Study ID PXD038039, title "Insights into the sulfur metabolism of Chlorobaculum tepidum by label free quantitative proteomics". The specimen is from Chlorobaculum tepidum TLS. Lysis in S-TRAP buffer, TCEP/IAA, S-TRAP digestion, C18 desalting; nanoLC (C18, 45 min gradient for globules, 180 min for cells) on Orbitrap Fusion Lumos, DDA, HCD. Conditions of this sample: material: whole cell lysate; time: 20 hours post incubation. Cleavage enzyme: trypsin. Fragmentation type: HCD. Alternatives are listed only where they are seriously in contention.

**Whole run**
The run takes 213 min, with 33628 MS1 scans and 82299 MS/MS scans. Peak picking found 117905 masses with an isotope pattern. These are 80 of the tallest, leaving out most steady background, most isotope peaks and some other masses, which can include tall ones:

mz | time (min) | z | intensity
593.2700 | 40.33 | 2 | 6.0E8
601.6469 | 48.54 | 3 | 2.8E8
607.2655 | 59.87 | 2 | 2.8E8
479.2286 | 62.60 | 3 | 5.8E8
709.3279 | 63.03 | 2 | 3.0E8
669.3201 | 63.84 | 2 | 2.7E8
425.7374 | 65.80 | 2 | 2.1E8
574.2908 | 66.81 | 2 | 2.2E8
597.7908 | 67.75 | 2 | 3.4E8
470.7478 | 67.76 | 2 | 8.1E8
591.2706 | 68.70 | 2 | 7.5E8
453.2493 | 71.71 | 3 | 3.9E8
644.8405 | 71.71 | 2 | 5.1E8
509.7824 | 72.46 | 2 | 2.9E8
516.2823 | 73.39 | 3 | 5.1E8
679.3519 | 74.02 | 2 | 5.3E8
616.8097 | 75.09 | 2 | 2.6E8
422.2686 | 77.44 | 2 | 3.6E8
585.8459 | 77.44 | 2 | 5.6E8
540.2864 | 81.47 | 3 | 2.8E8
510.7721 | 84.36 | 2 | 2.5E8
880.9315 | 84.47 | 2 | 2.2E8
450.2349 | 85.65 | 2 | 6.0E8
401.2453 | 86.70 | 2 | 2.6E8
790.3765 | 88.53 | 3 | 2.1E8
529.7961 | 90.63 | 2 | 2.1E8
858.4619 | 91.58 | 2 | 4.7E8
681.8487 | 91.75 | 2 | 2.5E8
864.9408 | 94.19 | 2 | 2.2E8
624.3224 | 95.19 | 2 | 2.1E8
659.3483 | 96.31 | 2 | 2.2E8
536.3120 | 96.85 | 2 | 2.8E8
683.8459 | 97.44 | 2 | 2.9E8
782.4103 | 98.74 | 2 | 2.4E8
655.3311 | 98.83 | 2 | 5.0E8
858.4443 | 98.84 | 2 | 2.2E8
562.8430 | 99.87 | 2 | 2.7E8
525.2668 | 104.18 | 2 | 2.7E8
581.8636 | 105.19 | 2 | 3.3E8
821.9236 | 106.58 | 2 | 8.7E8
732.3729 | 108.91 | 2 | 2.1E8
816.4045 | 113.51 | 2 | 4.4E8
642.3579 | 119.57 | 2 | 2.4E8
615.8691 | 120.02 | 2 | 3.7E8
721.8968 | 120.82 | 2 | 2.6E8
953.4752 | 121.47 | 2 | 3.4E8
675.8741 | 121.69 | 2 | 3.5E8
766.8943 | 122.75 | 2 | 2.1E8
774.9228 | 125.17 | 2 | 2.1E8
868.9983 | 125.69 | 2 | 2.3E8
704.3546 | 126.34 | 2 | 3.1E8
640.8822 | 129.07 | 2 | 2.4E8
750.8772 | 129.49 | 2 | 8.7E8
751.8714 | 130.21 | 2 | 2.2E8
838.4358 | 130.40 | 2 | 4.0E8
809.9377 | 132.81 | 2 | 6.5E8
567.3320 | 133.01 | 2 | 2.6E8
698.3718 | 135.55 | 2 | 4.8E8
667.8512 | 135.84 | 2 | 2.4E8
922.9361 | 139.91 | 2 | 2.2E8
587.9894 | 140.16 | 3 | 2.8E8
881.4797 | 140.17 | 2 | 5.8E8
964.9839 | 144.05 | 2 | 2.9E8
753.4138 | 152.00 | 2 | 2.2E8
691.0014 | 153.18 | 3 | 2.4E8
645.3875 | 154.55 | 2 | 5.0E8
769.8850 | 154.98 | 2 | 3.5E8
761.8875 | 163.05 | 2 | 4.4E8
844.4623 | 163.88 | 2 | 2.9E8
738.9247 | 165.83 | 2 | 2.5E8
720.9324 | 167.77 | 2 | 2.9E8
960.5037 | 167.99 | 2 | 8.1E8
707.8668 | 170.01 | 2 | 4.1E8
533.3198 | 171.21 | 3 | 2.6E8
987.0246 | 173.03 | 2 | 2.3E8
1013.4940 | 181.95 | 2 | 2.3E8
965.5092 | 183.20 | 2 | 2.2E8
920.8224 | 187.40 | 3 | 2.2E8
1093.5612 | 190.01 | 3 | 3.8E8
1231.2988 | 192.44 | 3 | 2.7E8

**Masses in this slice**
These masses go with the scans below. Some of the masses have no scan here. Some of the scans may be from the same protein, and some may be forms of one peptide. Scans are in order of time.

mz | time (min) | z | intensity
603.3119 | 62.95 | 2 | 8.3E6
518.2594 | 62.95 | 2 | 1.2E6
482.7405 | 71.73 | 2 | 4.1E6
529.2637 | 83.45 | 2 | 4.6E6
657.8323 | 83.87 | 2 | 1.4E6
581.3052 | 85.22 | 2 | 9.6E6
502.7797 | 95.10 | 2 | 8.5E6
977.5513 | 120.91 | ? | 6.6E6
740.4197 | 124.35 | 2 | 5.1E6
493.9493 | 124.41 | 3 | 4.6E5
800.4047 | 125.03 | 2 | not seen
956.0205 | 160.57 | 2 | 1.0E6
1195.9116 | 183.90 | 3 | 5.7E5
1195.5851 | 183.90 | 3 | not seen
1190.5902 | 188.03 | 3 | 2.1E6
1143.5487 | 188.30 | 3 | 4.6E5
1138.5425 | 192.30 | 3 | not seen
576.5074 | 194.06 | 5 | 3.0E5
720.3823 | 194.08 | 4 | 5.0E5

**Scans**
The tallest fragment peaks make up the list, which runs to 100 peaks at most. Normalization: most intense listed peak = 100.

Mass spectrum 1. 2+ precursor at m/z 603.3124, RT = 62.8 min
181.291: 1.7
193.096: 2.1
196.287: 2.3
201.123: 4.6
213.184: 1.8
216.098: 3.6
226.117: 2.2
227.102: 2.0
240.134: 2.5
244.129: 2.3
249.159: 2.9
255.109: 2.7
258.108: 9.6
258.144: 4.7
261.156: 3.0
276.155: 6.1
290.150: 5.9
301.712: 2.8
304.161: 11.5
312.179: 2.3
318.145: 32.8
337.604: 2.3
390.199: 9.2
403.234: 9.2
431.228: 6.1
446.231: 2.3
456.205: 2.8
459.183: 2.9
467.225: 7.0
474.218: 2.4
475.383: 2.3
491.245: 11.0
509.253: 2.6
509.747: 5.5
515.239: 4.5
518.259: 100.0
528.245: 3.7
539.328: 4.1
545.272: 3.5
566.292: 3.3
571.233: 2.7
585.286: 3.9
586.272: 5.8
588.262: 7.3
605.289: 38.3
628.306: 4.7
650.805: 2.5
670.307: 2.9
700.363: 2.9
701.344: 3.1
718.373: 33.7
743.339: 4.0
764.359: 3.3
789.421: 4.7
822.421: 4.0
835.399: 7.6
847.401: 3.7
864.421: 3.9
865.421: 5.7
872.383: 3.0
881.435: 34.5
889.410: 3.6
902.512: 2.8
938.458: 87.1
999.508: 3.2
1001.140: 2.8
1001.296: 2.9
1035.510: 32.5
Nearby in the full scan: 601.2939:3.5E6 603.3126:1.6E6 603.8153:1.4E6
Top candidate: AVPGYINTNEK
Est. probability: 99%
Not ruled out: none found
Protein: Polysulfide reductase, subunit A, putative (CT0496, Q8KF36)
Labelled peaks:
int(NT) 216.098
y2-18 258.144
y2 276.155
int(PGY) 318.145
y3 390.199
int(PGYI) 431.228
int(NTNE) 459.183
y4-17 474.218
y4 491.245
y9-18(2+) 509.253
y9-17(2+) 509.747
y9(2+) 518.259
int(PGYIN) 545.272
y5-17 588.262
y5 605.289
y6-18 700.363
y6-17 701.344
y6 718.373
y7 881.435
y8 938.458
y9 1035.510

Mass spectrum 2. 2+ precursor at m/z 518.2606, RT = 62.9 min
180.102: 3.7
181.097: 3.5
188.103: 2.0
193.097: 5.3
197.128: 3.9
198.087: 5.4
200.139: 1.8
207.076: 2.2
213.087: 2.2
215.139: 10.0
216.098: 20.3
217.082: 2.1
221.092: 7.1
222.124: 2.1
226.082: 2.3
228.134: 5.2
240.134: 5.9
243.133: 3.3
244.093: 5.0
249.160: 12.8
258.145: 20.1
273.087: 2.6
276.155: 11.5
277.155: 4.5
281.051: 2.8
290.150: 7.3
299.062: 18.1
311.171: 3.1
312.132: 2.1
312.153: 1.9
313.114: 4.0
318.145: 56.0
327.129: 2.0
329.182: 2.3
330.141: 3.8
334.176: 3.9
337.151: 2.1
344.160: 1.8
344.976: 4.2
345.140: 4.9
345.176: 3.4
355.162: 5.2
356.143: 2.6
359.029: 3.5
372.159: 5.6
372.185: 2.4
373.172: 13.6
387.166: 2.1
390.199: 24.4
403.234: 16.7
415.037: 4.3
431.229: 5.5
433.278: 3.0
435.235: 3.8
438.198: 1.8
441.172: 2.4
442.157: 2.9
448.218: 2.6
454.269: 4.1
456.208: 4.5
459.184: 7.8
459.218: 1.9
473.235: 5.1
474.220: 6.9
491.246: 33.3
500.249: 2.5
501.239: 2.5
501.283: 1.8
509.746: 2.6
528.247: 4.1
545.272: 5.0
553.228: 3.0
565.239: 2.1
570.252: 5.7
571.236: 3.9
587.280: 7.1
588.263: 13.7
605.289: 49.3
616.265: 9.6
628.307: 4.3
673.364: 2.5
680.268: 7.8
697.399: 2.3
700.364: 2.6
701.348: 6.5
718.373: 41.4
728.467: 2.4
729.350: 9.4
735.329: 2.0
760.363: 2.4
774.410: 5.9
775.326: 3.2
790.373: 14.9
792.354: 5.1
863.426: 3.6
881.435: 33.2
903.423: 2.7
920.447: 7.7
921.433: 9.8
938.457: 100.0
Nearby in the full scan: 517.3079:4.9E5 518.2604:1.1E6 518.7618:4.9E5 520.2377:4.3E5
Relative to scan 1, the neutral mass is about 170.10 Da lighter. The two peak together, so the shorter may have broken off the longer in the ion source. The peaks in common include scan 1's y2, y3, y4, y5, y6, y7 and y8.
Top candidate: PGYINTNEK
Est. probability: 99%
Not ruled out: none found
Protein: Polysulfide reductase, subunit A, putative (CT0496, Q8KF36)
Labelled peaks:
int(NT-28) 188.103
int(GY-28) 193.097
int(NT-18) 198.087
int(IN-28) 200.139
int(NT) 216.098
int(GY) 221.092
int(NE-18) 226.082
int(IN) 228.134
int(NE) 244.093
int(YI-28) 249.160
y2-18 258.145
y2 276.155
int(YI) 277.155
a3 290.150
int(INT-18) 311.171
int(NTN-18) 312.132
b3 318.145
int(TNE-18) 327.129
int(INT) 329.182
int(NTN) 330.141
int(GYI) 334.176
int(TNE) 345.140
y3-18 372.185
y3-17 373.172
y3 390.199
a4 403.234
b4 431.229
int(GYIN) 448.218
int(NTNE) 459.184
y4-18 473.235
y4-17 474.220
y4 491.246
precursor-17(2+) 509.746
b5-17 528.247
b5 545.272
y5-18 587.280
y5-17 588.263
y5 605.289
b6-18 628.307
y6-18 700.364
y6-17 701.348
y6 718.373
b7 760.363
y7-18 863.426
y7 881.435
y8-18 920.447
y8-17 921.433
y8 938.457

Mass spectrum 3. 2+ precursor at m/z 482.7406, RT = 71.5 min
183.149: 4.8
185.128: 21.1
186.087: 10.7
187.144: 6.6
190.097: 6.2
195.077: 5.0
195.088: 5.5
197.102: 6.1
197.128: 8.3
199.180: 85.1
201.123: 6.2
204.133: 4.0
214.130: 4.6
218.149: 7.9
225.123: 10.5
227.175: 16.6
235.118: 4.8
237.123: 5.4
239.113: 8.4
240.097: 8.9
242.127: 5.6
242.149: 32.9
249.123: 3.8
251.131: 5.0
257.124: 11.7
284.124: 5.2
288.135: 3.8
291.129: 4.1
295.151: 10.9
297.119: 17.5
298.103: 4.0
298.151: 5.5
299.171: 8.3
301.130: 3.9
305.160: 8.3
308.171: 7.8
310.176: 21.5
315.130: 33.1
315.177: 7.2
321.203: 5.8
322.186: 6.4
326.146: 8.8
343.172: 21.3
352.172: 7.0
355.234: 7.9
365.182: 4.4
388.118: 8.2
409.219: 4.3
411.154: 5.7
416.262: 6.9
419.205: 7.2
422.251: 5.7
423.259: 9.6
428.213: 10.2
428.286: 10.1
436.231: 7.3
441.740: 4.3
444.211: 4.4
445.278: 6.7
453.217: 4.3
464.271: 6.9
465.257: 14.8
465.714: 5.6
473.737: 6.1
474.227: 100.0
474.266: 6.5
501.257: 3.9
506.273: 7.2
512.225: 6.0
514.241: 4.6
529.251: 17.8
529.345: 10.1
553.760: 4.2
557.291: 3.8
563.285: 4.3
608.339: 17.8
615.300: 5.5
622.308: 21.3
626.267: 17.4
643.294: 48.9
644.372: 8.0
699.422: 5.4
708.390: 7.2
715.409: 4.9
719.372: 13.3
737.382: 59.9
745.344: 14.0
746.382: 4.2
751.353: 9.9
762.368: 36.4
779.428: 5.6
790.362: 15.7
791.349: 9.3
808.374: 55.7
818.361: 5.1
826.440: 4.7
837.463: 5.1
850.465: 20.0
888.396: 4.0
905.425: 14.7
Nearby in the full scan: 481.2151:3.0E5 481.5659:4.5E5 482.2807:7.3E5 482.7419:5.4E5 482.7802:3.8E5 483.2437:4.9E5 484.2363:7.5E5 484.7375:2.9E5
Top candidate: RGEWNFR
Est. probability: 99%
Not ruled out: none found
Protein: Polysulfide reductase, subunit A, putative (CT0496, Q8KF36)
Labelled peaks:
b2-17 197.102
b2 214.130
y2-17 305.160
a3 315.177
y2 322.186
b3-17 326.146
b3 343.172
y3-17 419.205
y3 436.231
precursor-18(2+) 473.737
precursor-17(2+) 474.227
a4 501.257
b4-17 512.225
b4 529.251
a5 615.300
y4 622.308
b5-17 626.267
b5 643.294
y5 751.353
a6 762.368
b6 790.362
y6-17 791.349
y6 808.374
Probable co-eluting peptide: IIEGQLYK, charge 2, m/z 482.28; its peaks: b2 227.175, y2 310.176, y3 423.259, y5 608.339, y6 737.382, y7 850.465

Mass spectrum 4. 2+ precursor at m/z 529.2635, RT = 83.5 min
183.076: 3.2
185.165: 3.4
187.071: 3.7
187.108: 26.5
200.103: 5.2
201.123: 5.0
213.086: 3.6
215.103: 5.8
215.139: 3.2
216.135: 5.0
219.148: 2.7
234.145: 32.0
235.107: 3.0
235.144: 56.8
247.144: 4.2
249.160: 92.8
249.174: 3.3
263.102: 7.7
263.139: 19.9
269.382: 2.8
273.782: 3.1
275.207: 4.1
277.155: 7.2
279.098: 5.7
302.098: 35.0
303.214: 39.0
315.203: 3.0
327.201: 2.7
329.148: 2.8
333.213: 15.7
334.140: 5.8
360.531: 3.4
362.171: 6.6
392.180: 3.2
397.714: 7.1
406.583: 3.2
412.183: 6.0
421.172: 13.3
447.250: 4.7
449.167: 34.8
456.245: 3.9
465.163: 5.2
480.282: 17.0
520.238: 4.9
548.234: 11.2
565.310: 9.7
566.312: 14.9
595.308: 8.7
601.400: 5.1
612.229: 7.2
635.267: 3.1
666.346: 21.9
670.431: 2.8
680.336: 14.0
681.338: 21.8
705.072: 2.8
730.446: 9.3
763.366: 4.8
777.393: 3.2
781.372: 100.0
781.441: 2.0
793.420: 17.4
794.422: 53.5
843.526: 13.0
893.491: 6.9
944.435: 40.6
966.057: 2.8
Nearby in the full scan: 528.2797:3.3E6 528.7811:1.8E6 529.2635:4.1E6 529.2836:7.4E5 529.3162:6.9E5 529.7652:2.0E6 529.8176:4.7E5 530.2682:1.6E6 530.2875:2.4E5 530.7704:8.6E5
Top candidate: LYDADFVSK
Est. probability: 99%
Not ruled out: none found
Protein: Polysulfide reductase, subunit A, putative (CT0496, Q8KF36)
Labelled peaks:
y2-18 216.135
y2 234.145
a2 249.160
b2 277.155
int(DAD) 302.098
y3-18 315.203
y3 333.213
int(ADF) 334.140
int(DFV) 362.171
b3 392.180
int(DADF) 449.167
int(YDAD) 465.163
y4 480.282
y5 595.308
y6 666.346
y7-18 763.366
y7 781.372
y8 944.435

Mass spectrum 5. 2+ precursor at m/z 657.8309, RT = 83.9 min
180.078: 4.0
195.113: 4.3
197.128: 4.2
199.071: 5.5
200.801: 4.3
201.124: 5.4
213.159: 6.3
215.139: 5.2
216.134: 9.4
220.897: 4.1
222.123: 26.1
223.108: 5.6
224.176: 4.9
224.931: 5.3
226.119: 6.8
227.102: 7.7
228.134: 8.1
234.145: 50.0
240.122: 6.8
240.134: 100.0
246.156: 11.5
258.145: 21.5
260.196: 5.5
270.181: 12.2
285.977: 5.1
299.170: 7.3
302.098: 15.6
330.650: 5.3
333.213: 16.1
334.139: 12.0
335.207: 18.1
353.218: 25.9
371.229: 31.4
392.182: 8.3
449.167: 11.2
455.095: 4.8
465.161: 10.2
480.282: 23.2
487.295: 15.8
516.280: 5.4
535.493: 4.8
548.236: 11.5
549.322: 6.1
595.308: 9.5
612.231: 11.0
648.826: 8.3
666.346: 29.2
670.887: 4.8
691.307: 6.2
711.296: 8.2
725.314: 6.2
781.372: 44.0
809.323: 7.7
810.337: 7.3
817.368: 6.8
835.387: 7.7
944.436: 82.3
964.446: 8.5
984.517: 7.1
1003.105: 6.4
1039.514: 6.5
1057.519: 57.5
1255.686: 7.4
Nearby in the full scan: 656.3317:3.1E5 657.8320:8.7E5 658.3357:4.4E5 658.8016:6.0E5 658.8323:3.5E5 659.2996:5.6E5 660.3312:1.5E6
Against scan 4, this peptide measures about 257.13 Da heavier. Recurring here: that scan's y2, y3, y4, y5, y6, y7 and y8.
Top candidate: EKLYDADFVSK
Est. probability: 99%
Not ruled out: none found
Protein: Polysulfide reductase, subunit A, putative (CT0496, Q8KF36)
Labelled peaks:
y2-18 216.134
y2 234.145
b2-18 240.134
b2 258.145
int(DAD) 302.098
y3 333.213
int(ADF) 334.139
b3-18 353.218
b3 371.229
int(LYD) 392.182
int(DADF) 449.167
int(YDAD) 465.161
y4 480.282
b4-18 516.280
y5 595.308
precursor-18(2+) 648.826
y6 666.346
y7 781.372
b7-18 817.368
b7 835.387
y8 944.436
b8-18 964.446
y9-18 1039.514
y9 1057.519

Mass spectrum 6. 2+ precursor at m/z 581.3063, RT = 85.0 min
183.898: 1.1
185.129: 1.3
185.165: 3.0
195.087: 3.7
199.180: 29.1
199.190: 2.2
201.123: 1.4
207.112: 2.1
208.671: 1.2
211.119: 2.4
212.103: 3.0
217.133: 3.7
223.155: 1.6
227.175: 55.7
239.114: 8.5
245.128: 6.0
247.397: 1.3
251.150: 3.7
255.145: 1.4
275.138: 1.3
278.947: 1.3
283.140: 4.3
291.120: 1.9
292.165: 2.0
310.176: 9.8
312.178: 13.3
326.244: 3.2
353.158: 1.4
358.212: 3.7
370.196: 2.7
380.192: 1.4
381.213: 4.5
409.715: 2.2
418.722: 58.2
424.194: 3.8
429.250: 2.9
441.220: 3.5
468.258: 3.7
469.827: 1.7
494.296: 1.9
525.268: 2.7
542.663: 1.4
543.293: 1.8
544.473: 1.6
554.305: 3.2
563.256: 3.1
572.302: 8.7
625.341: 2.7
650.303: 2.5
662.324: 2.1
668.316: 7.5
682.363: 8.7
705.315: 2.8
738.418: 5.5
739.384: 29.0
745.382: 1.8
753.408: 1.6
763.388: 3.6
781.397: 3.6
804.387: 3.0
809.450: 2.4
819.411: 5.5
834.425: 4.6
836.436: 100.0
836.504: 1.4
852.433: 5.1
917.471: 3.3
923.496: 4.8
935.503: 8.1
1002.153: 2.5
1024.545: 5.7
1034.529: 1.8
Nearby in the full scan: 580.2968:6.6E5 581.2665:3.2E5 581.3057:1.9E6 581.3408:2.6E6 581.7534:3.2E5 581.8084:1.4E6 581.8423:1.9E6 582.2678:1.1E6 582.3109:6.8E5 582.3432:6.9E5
Top candidate: HTNAPFLAYK
Est. probability: 99%
Not ruled out: none found
Protein: Polysulfide reductase, subunit A, putative (CT0496, Q8KF36)
Labelled peaks:
a2 211.119
b2 239.114
y2-18 292.165
y2 310.176
b3 353.158
y3 381.213
b4 424.194
y4 494.296
precursor-18(2+) 572.302
b6-18 650.303
b6 668.316
y6 738.418
a7 753.408
b7-18 763.388
b7 781.397
y7 809.450
b8-18 834.425
b8 852.433
y8 923.496
y9 1024.545

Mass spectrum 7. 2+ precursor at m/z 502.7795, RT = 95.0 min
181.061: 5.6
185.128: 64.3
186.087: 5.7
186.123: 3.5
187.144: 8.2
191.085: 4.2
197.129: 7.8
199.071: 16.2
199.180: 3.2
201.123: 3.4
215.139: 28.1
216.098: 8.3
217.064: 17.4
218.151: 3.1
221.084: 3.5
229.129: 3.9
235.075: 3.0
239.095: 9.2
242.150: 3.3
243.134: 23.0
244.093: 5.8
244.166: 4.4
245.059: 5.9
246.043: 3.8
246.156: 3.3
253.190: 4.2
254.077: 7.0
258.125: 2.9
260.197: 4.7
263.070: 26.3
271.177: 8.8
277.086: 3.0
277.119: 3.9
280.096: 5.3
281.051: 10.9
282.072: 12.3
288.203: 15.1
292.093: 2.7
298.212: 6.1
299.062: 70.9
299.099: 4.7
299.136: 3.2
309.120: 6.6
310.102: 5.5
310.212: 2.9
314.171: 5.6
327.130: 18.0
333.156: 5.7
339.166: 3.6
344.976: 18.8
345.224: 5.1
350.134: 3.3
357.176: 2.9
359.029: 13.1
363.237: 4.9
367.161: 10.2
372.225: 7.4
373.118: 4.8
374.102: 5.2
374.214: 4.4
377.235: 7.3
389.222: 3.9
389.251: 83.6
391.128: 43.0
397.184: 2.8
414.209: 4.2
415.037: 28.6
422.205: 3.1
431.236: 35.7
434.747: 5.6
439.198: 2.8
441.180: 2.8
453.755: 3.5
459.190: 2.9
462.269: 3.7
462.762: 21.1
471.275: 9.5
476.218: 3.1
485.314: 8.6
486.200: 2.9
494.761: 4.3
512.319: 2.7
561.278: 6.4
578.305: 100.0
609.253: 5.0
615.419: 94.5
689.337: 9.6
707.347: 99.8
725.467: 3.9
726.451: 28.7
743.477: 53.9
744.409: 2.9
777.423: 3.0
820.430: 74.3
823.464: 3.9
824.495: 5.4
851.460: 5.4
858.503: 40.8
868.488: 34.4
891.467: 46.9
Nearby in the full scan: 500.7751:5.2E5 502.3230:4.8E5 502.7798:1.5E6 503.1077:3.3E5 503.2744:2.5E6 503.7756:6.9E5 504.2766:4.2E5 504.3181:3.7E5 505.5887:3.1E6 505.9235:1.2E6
Top candidate: IAIEFGQAR
Est. probability: 99%
Not ruled out: none found
Protein: Polysulfide reductase, subunit A, putative (CT0496, Q8KF36)
Labelled peaks:
b2 185.128
y2-17 229.129
y2 246.156
b3 298.212
int(AIE) 314.171
int(FGQ) 333.156
y3 374.214
y4-17 414.209
y4 431.236
y5-17 561.278
y5 578.305
y6-18 689.337
y6 707.347
y7 820.430
y8 891.467

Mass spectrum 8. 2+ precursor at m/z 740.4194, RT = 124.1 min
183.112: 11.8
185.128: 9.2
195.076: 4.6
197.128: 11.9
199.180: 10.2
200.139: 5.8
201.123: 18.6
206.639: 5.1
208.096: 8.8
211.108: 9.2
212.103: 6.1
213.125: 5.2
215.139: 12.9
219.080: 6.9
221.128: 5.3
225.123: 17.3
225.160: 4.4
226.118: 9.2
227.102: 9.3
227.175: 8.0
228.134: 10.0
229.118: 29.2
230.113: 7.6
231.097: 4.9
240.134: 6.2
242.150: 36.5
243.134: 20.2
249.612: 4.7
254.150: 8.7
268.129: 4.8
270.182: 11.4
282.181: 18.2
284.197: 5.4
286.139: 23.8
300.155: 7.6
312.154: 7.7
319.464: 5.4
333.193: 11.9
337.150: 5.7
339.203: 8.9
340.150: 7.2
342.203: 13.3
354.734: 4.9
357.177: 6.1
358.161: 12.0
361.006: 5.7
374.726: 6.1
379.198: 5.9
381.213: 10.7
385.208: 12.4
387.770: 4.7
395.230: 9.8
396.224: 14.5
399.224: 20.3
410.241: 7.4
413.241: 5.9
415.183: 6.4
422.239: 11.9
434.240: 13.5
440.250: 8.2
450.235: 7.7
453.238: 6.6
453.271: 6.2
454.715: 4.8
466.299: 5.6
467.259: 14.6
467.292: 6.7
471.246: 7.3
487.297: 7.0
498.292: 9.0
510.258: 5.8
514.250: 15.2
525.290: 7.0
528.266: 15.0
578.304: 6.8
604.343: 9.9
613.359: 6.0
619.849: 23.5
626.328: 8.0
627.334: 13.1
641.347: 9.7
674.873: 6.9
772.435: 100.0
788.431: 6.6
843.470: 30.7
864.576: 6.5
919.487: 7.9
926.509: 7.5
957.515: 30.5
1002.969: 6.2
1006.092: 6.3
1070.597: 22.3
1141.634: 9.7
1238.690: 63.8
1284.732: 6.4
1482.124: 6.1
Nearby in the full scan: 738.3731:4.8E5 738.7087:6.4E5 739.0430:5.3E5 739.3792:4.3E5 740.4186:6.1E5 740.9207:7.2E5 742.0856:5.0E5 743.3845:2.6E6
Top candidate: IQPALNAPAGLTWK
Est. probability: 99%
Not ruled out: none found
Protein: Polysulfide reductase, subunit A, putative (CT0496, Q8KF36)
Labelled peaks:
b2-17 225.123
int(PAG) 226.118
int(APA) 240.134
b2 242.150
int(PAL) 282.181
y2 333.193
b3 339.203
int(PALN) 396.224
b4 410.241
y8(2+) 422.239
y3 434.240
int(PAGLT) 440.250
int(PALNA) 467.259
y5 604.343
y12(2+) 619.849
int(PAGLTW) 626.328
y13-18(2+) 674.873
y7 772.435
b8-17 788.431
y8 843.470
y9 957.515
y10 1070.597
y11 1141.634
y12 1238.690

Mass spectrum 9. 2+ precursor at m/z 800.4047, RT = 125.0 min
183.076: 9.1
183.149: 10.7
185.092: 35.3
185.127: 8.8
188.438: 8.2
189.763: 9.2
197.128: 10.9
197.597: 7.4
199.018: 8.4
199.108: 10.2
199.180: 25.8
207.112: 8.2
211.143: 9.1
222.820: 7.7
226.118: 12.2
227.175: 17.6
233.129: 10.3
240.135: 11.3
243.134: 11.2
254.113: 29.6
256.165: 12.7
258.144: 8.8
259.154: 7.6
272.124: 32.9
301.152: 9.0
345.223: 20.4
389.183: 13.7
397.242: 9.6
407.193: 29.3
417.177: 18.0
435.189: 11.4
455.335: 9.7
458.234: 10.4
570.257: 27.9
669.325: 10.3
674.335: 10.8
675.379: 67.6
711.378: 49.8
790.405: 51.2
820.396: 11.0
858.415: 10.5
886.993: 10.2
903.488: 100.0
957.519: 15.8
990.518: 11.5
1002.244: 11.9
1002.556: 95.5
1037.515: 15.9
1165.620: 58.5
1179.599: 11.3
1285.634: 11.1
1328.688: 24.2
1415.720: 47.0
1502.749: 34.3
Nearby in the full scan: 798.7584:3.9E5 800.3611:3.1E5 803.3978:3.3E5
Top candidate: PSSYYVLDSISGGVR
Est. probability: 99%
Not ruled out: none found
Protein: Polysulfide reductase, subunit A, putative (CT0496, Q8KF36)
Labelled peaks:
b2 185.092
int(ISG-18) 240.135
b3-18 254.113
int(ISG) 258.144
b3 272.124
int(SGGV) 301.152
a4 407.193
b4-18 417.177
b4 435.189
y5-17 458.234
y7 675.379
y8 790.405
y9 903.488
y10 1002.556
y11 1165.620
y12 1328.688
y13 1415.720
y14 1502.749

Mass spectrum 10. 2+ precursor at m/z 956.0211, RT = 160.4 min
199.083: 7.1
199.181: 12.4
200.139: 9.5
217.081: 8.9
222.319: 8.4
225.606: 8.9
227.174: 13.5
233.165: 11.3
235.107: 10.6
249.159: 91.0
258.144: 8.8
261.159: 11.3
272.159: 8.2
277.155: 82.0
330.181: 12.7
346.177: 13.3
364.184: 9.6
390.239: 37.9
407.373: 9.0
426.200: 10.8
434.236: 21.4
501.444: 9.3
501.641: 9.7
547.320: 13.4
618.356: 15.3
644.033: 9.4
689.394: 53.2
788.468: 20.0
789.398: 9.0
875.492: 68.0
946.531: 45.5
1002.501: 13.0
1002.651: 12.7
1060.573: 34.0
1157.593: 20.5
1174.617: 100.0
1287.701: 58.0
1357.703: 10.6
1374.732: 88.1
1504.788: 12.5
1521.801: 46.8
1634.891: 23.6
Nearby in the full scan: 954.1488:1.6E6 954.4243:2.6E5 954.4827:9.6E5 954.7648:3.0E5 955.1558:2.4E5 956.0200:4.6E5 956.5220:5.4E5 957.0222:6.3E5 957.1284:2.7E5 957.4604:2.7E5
Top candidate: YILFSLNNASVAAISTAR
Est. probability: 99%
Not ruled out: none found
Protein: Polysulfide reductase, subunit A, putative (CT0496, Q8KF36)
Labelled peaks:
int(IL-28) 199.181
int(IL) 227.174
int(LF-28) 233.165
int(FS) 235.107
a2 249.159
int(ASV) 258.144
int(LF) 261.159
int(AIS) 272.159
b2 277.155
b3 390.239
y4 434.236
y5 547.320
y6 618.356
y7 689.394
y8 788.468
y9 875.492
y10 946.531
y11 1060.573
y12-17 1157.593
y12 1174.617
y13 1287.701
y14-17 1357.703
y14 1374.732
y15-17 1504.788
y15 1521.801
y16 1634.891

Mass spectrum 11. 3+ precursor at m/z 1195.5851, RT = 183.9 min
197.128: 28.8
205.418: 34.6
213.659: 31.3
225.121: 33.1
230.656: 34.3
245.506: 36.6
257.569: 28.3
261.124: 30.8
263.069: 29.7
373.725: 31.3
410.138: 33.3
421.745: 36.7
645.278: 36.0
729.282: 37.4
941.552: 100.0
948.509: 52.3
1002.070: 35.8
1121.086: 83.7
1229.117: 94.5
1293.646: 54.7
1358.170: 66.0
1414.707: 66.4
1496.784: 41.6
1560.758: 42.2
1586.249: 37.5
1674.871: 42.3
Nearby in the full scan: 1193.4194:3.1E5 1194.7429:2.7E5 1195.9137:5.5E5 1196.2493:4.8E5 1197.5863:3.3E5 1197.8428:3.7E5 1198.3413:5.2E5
Top candidate: TVFDM(ox)FIEESEPFTPEWAAAITDVPAETIRR
Est. probability: 90%
Not ruled out: none found
Protein: Polysulfide reductase, subunit A, putative (CT0496, Q8KF36)
Labelled peaks:
int(VP) 197.128
int(DM(ox)) 263.069
int(FDM(ox)) 410.138
y7(2+) 421.745
y8 941.552
y17(2+) 948.509
y20(2+) 1121.086
y22(2+) 1229.117
y23(2+) 1293.646
y24(2+) 1358.170
y25(2+) 1414.707

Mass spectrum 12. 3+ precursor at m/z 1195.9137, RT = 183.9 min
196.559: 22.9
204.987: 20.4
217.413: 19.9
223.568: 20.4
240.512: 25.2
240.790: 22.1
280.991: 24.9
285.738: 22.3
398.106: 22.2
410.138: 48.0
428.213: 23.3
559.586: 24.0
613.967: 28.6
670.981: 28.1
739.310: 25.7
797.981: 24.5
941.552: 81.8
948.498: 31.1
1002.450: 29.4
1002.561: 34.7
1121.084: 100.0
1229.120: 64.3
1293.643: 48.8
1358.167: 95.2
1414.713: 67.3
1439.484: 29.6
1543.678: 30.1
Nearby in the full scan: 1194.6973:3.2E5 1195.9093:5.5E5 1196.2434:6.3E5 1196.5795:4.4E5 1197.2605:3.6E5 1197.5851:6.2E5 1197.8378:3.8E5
Top candidate: TVFDM(ox)FIEESEPFTPEWAAAITDVPAETIRR isolated at M+1
Est. probability: 60%
Not ruled out: none found
Protein: Polysulfide reductase, subunit A, putative (CT0496, Q8KF36), if the peptide is right
Labelled peaks:
int(FDM(ox)) 410.138
b6-18 739.310
y8 941.552
y17(2+) 948.498
y20(2+) 1121.084
y22(2+) 1229.120
y23(2+) 1293.643
y24(2+) 1358.167
y25(2+) 1414.713

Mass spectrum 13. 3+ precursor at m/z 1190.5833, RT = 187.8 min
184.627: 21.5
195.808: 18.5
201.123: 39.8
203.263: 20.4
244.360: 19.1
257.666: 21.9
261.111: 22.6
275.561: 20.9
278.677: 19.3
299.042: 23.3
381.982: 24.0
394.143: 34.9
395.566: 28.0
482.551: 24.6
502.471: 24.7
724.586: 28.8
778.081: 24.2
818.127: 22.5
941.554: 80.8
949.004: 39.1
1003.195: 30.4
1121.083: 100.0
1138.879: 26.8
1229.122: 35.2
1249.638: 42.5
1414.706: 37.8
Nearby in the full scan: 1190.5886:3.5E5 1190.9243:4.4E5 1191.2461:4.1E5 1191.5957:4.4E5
Top candidate: TVFDMFIEESEPFTPEWAAAITDVPAETIRR isolated at M+1
Est. probability: 60%
Not ruled out: none found
Protein: Polysulfide reductase, subunit A, putative (CT0496, Q8KF36), if the peptide is right
Labelled peaks:
b2 201.123
int(FDM) 394.143
y8 941.554
y20(2+) 1121.083
y22(2+) 1229.122
y25(2+) 1414.706

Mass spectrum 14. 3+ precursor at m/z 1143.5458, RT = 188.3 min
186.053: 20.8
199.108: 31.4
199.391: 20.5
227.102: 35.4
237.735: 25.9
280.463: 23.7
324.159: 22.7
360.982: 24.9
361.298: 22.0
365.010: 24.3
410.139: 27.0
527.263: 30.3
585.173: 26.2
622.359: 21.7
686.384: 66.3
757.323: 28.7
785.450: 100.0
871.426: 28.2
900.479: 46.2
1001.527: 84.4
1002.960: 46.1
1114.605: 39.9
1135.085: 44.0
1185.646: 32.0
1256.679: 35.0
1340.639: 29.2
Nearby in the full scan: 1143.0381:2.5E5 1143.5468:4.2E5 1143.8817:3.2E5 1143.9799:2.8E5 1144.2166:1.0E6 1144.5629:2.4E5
Top candidate: TVFDM(ox)FIEESEPFTPEWAAAITDVPAETIR
Est. probability: 90%
Not ruled out: none found
Protein: Polysulfide reductase, subunit A, putative (CT0496, Q8KF36)
Labelled peaks:
int(TP) 199.108
int(EP) 227.102
int(FDM(ox)) 410.139
y6 686.384
b6 757.323
y7 785.450
y8 900.479
y9 1001.527
y10 1114.605
y11 1185.646
y12 1256.679

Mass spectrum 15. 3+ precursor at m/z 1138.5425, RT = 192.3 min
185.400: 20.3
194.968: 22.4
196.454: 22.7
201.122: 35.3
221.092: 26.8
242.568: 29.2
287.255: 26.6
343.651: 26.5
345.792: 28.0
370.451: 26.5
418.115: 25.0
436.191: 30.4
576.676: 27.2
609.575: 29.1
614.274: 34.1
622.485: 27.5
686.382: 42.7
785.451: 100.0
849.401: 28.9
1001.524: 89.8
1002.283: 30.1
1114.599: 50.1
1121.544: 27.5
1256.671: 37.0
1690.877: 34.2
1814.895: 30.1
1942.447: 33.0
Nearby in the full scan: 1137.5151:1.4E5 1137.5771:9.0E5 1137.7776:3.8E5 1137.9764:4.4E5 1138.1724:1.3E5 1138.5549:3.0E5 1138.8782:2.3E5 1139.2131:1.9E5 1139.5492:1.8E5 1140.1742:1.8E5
Top candidate: TVFDMFIEESEPFTPEWAAAITDVPAETIR isolated at M+1
Est. probability: 60%
Not ruled out: none found
Protein: Polysulfide reductase, subunit A, putative (CT0496, Q8KF36), if the peptide is right
Labelled peaks:
b2 201.122
y6 686.382
y7 785.451
y9 1001.524
y10 1114.599
y12 1256.671

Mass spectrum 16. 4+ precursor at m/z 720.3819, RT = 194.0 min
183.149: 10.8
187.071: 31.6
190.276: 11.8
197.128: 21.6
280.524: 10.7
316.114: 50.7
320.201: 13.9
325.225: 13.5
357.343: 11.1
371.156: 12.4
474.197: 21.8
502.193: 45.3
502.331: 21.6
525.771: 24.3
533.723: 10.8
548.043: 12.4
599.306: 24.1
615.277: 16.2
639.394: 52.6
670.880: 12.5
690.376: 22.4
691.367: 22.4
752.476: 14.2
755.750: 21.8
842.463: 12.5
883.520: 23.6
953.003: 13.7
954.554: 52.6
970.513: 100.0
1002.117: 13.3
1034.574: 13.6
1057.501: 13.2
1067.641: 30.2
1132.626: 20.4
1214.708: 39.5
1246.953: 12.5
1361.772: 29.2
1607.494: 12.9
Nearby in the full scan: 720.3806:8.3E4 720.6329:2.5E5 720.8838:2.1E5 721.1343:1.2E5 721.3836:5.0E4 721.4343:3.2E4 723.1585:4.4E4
Top candidate: ADEWIPVKPGTDHAFFLAMLHTLLR
Est. probability: 99%
Not ruled out: none found
Protein: Polysulfide reductase, subunit A, putative (CT0496, Q8KF36)
Labelled peaks:
b2 187.071
int(PV) 197.128
b3 316.114
y5(2+) 320.201
int(PVK) 325.225
int(PGTD) 371.156
a4 474.197
b4 502.193
y4 502.331
b5 615.277
y5 639.394
y6 752.476
y7 883.520
y8 954.554
y17(2+) 970.513
y9 1067.641
y20(2+) 1132.626
y10 1214.708
y11 1361.772

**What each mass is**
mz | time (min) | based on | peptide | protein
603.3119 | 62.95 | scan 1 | AVPGYINTNEK | Polysulfide reductase, subunit A, putative (Q8KF36)
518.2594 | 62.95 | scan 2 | PGYINTNEK | Polysulfide reductase, subunit A, putative (Q8KF36)
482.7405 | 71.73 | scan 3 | RGEWNFR | Polysulfide reductase, subunit A, putative (Q8KF36)
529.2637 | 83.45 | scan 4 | LYDADFVSK | Polysulfide reductase, subunit A, putative (Q8KF36)
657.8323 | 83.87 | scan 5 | EKLYDADFVSK | Polysulfide reductase, subunit A, putative (Q8KF36)
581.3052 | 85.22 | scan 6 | HTNAPFLAYK | Polysulfide reductase, subunit A, putative (Q8KF36)
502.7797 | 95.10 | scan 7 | IAIEFGQAR | Polysulfide reductase, subunit A, putative (Q8KF36)
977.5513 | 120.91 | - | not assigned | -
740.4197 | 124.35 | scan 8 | IQPALNAPAGLTWK | Polysulfide reductase, subunit A, putative (Q8KF36)
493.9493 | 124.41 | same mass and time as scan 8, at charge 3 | IQPALNAPAGLTWK | Polysulfide reductase, subunit A, putative (Q8KF36)
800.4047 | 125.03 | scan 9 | PSSYYVLDSISGGVR | Polysulfide reductase, subunit A, putative (Q8KF36)
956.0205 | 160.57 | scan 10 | YILFSLNNASVAAISTAR | Polysulfide reductase, subunit A, putative (Q8KF36)
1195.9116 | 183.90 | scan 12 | TVFDM(ox)FIEESEPFTPEWAAAITDVPAETIRR isolated at M+1 (uncertain) | Polysulfide reductase, subunit A, putative (Q8KF36), if the peptide is right
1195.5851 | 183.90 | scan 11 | TVFDM(ox)FIEESEPFTPEWAAAITDVPAETIRR | Polysulfide reductase, subunit A, putative (Q8KF36)
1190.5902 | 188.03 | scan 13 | TVFDMFIEESEPFTPEWAAAITDVPAETIRR isolated at M+1 (uncertain) | Polysulfide reductase, subunit A, putative (Q8KF36), if the peptide is right
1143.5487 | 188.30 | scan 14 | TVFDM(ox)FIEESEPFTPEWAAAITDVPAETIR | Polysulfide reductase, subunit A, putative (Q8KF36)
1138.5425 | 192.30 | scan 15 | TVFDMFIEESEPFTPEWAAAITDVPAETIR isolated at M+1 (uncertain) | Polysulfide reductase, subunit A, putative (Q8KF36), if the peptide is right
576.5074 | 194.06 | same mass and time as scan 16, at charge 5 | ADEWIPVKPGTDHAFFLAMLHTLLR | Polysulfide reductase, subunit A, putative (Q8KF36)
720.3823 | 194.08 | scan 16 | ADEWIPVKPGTDHAFFLAMLHTLLR | Polysulfide reductase, subunit A, putative (Q8KF36)

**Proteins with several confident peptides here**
- Scans 1, 2, 3, 4, 5, 6, 7, 8, 9, 10, 11, 14 and 16: 13 peptides of Polysulfide reductase, subunit A, putative (CT0496, Q8KF36). These scans cover residues 119-125, 214-231, 259-304, 321-346, 353-366 and 372-411 of its 929 residues. Scans 12, 13 and 15 may belong here too.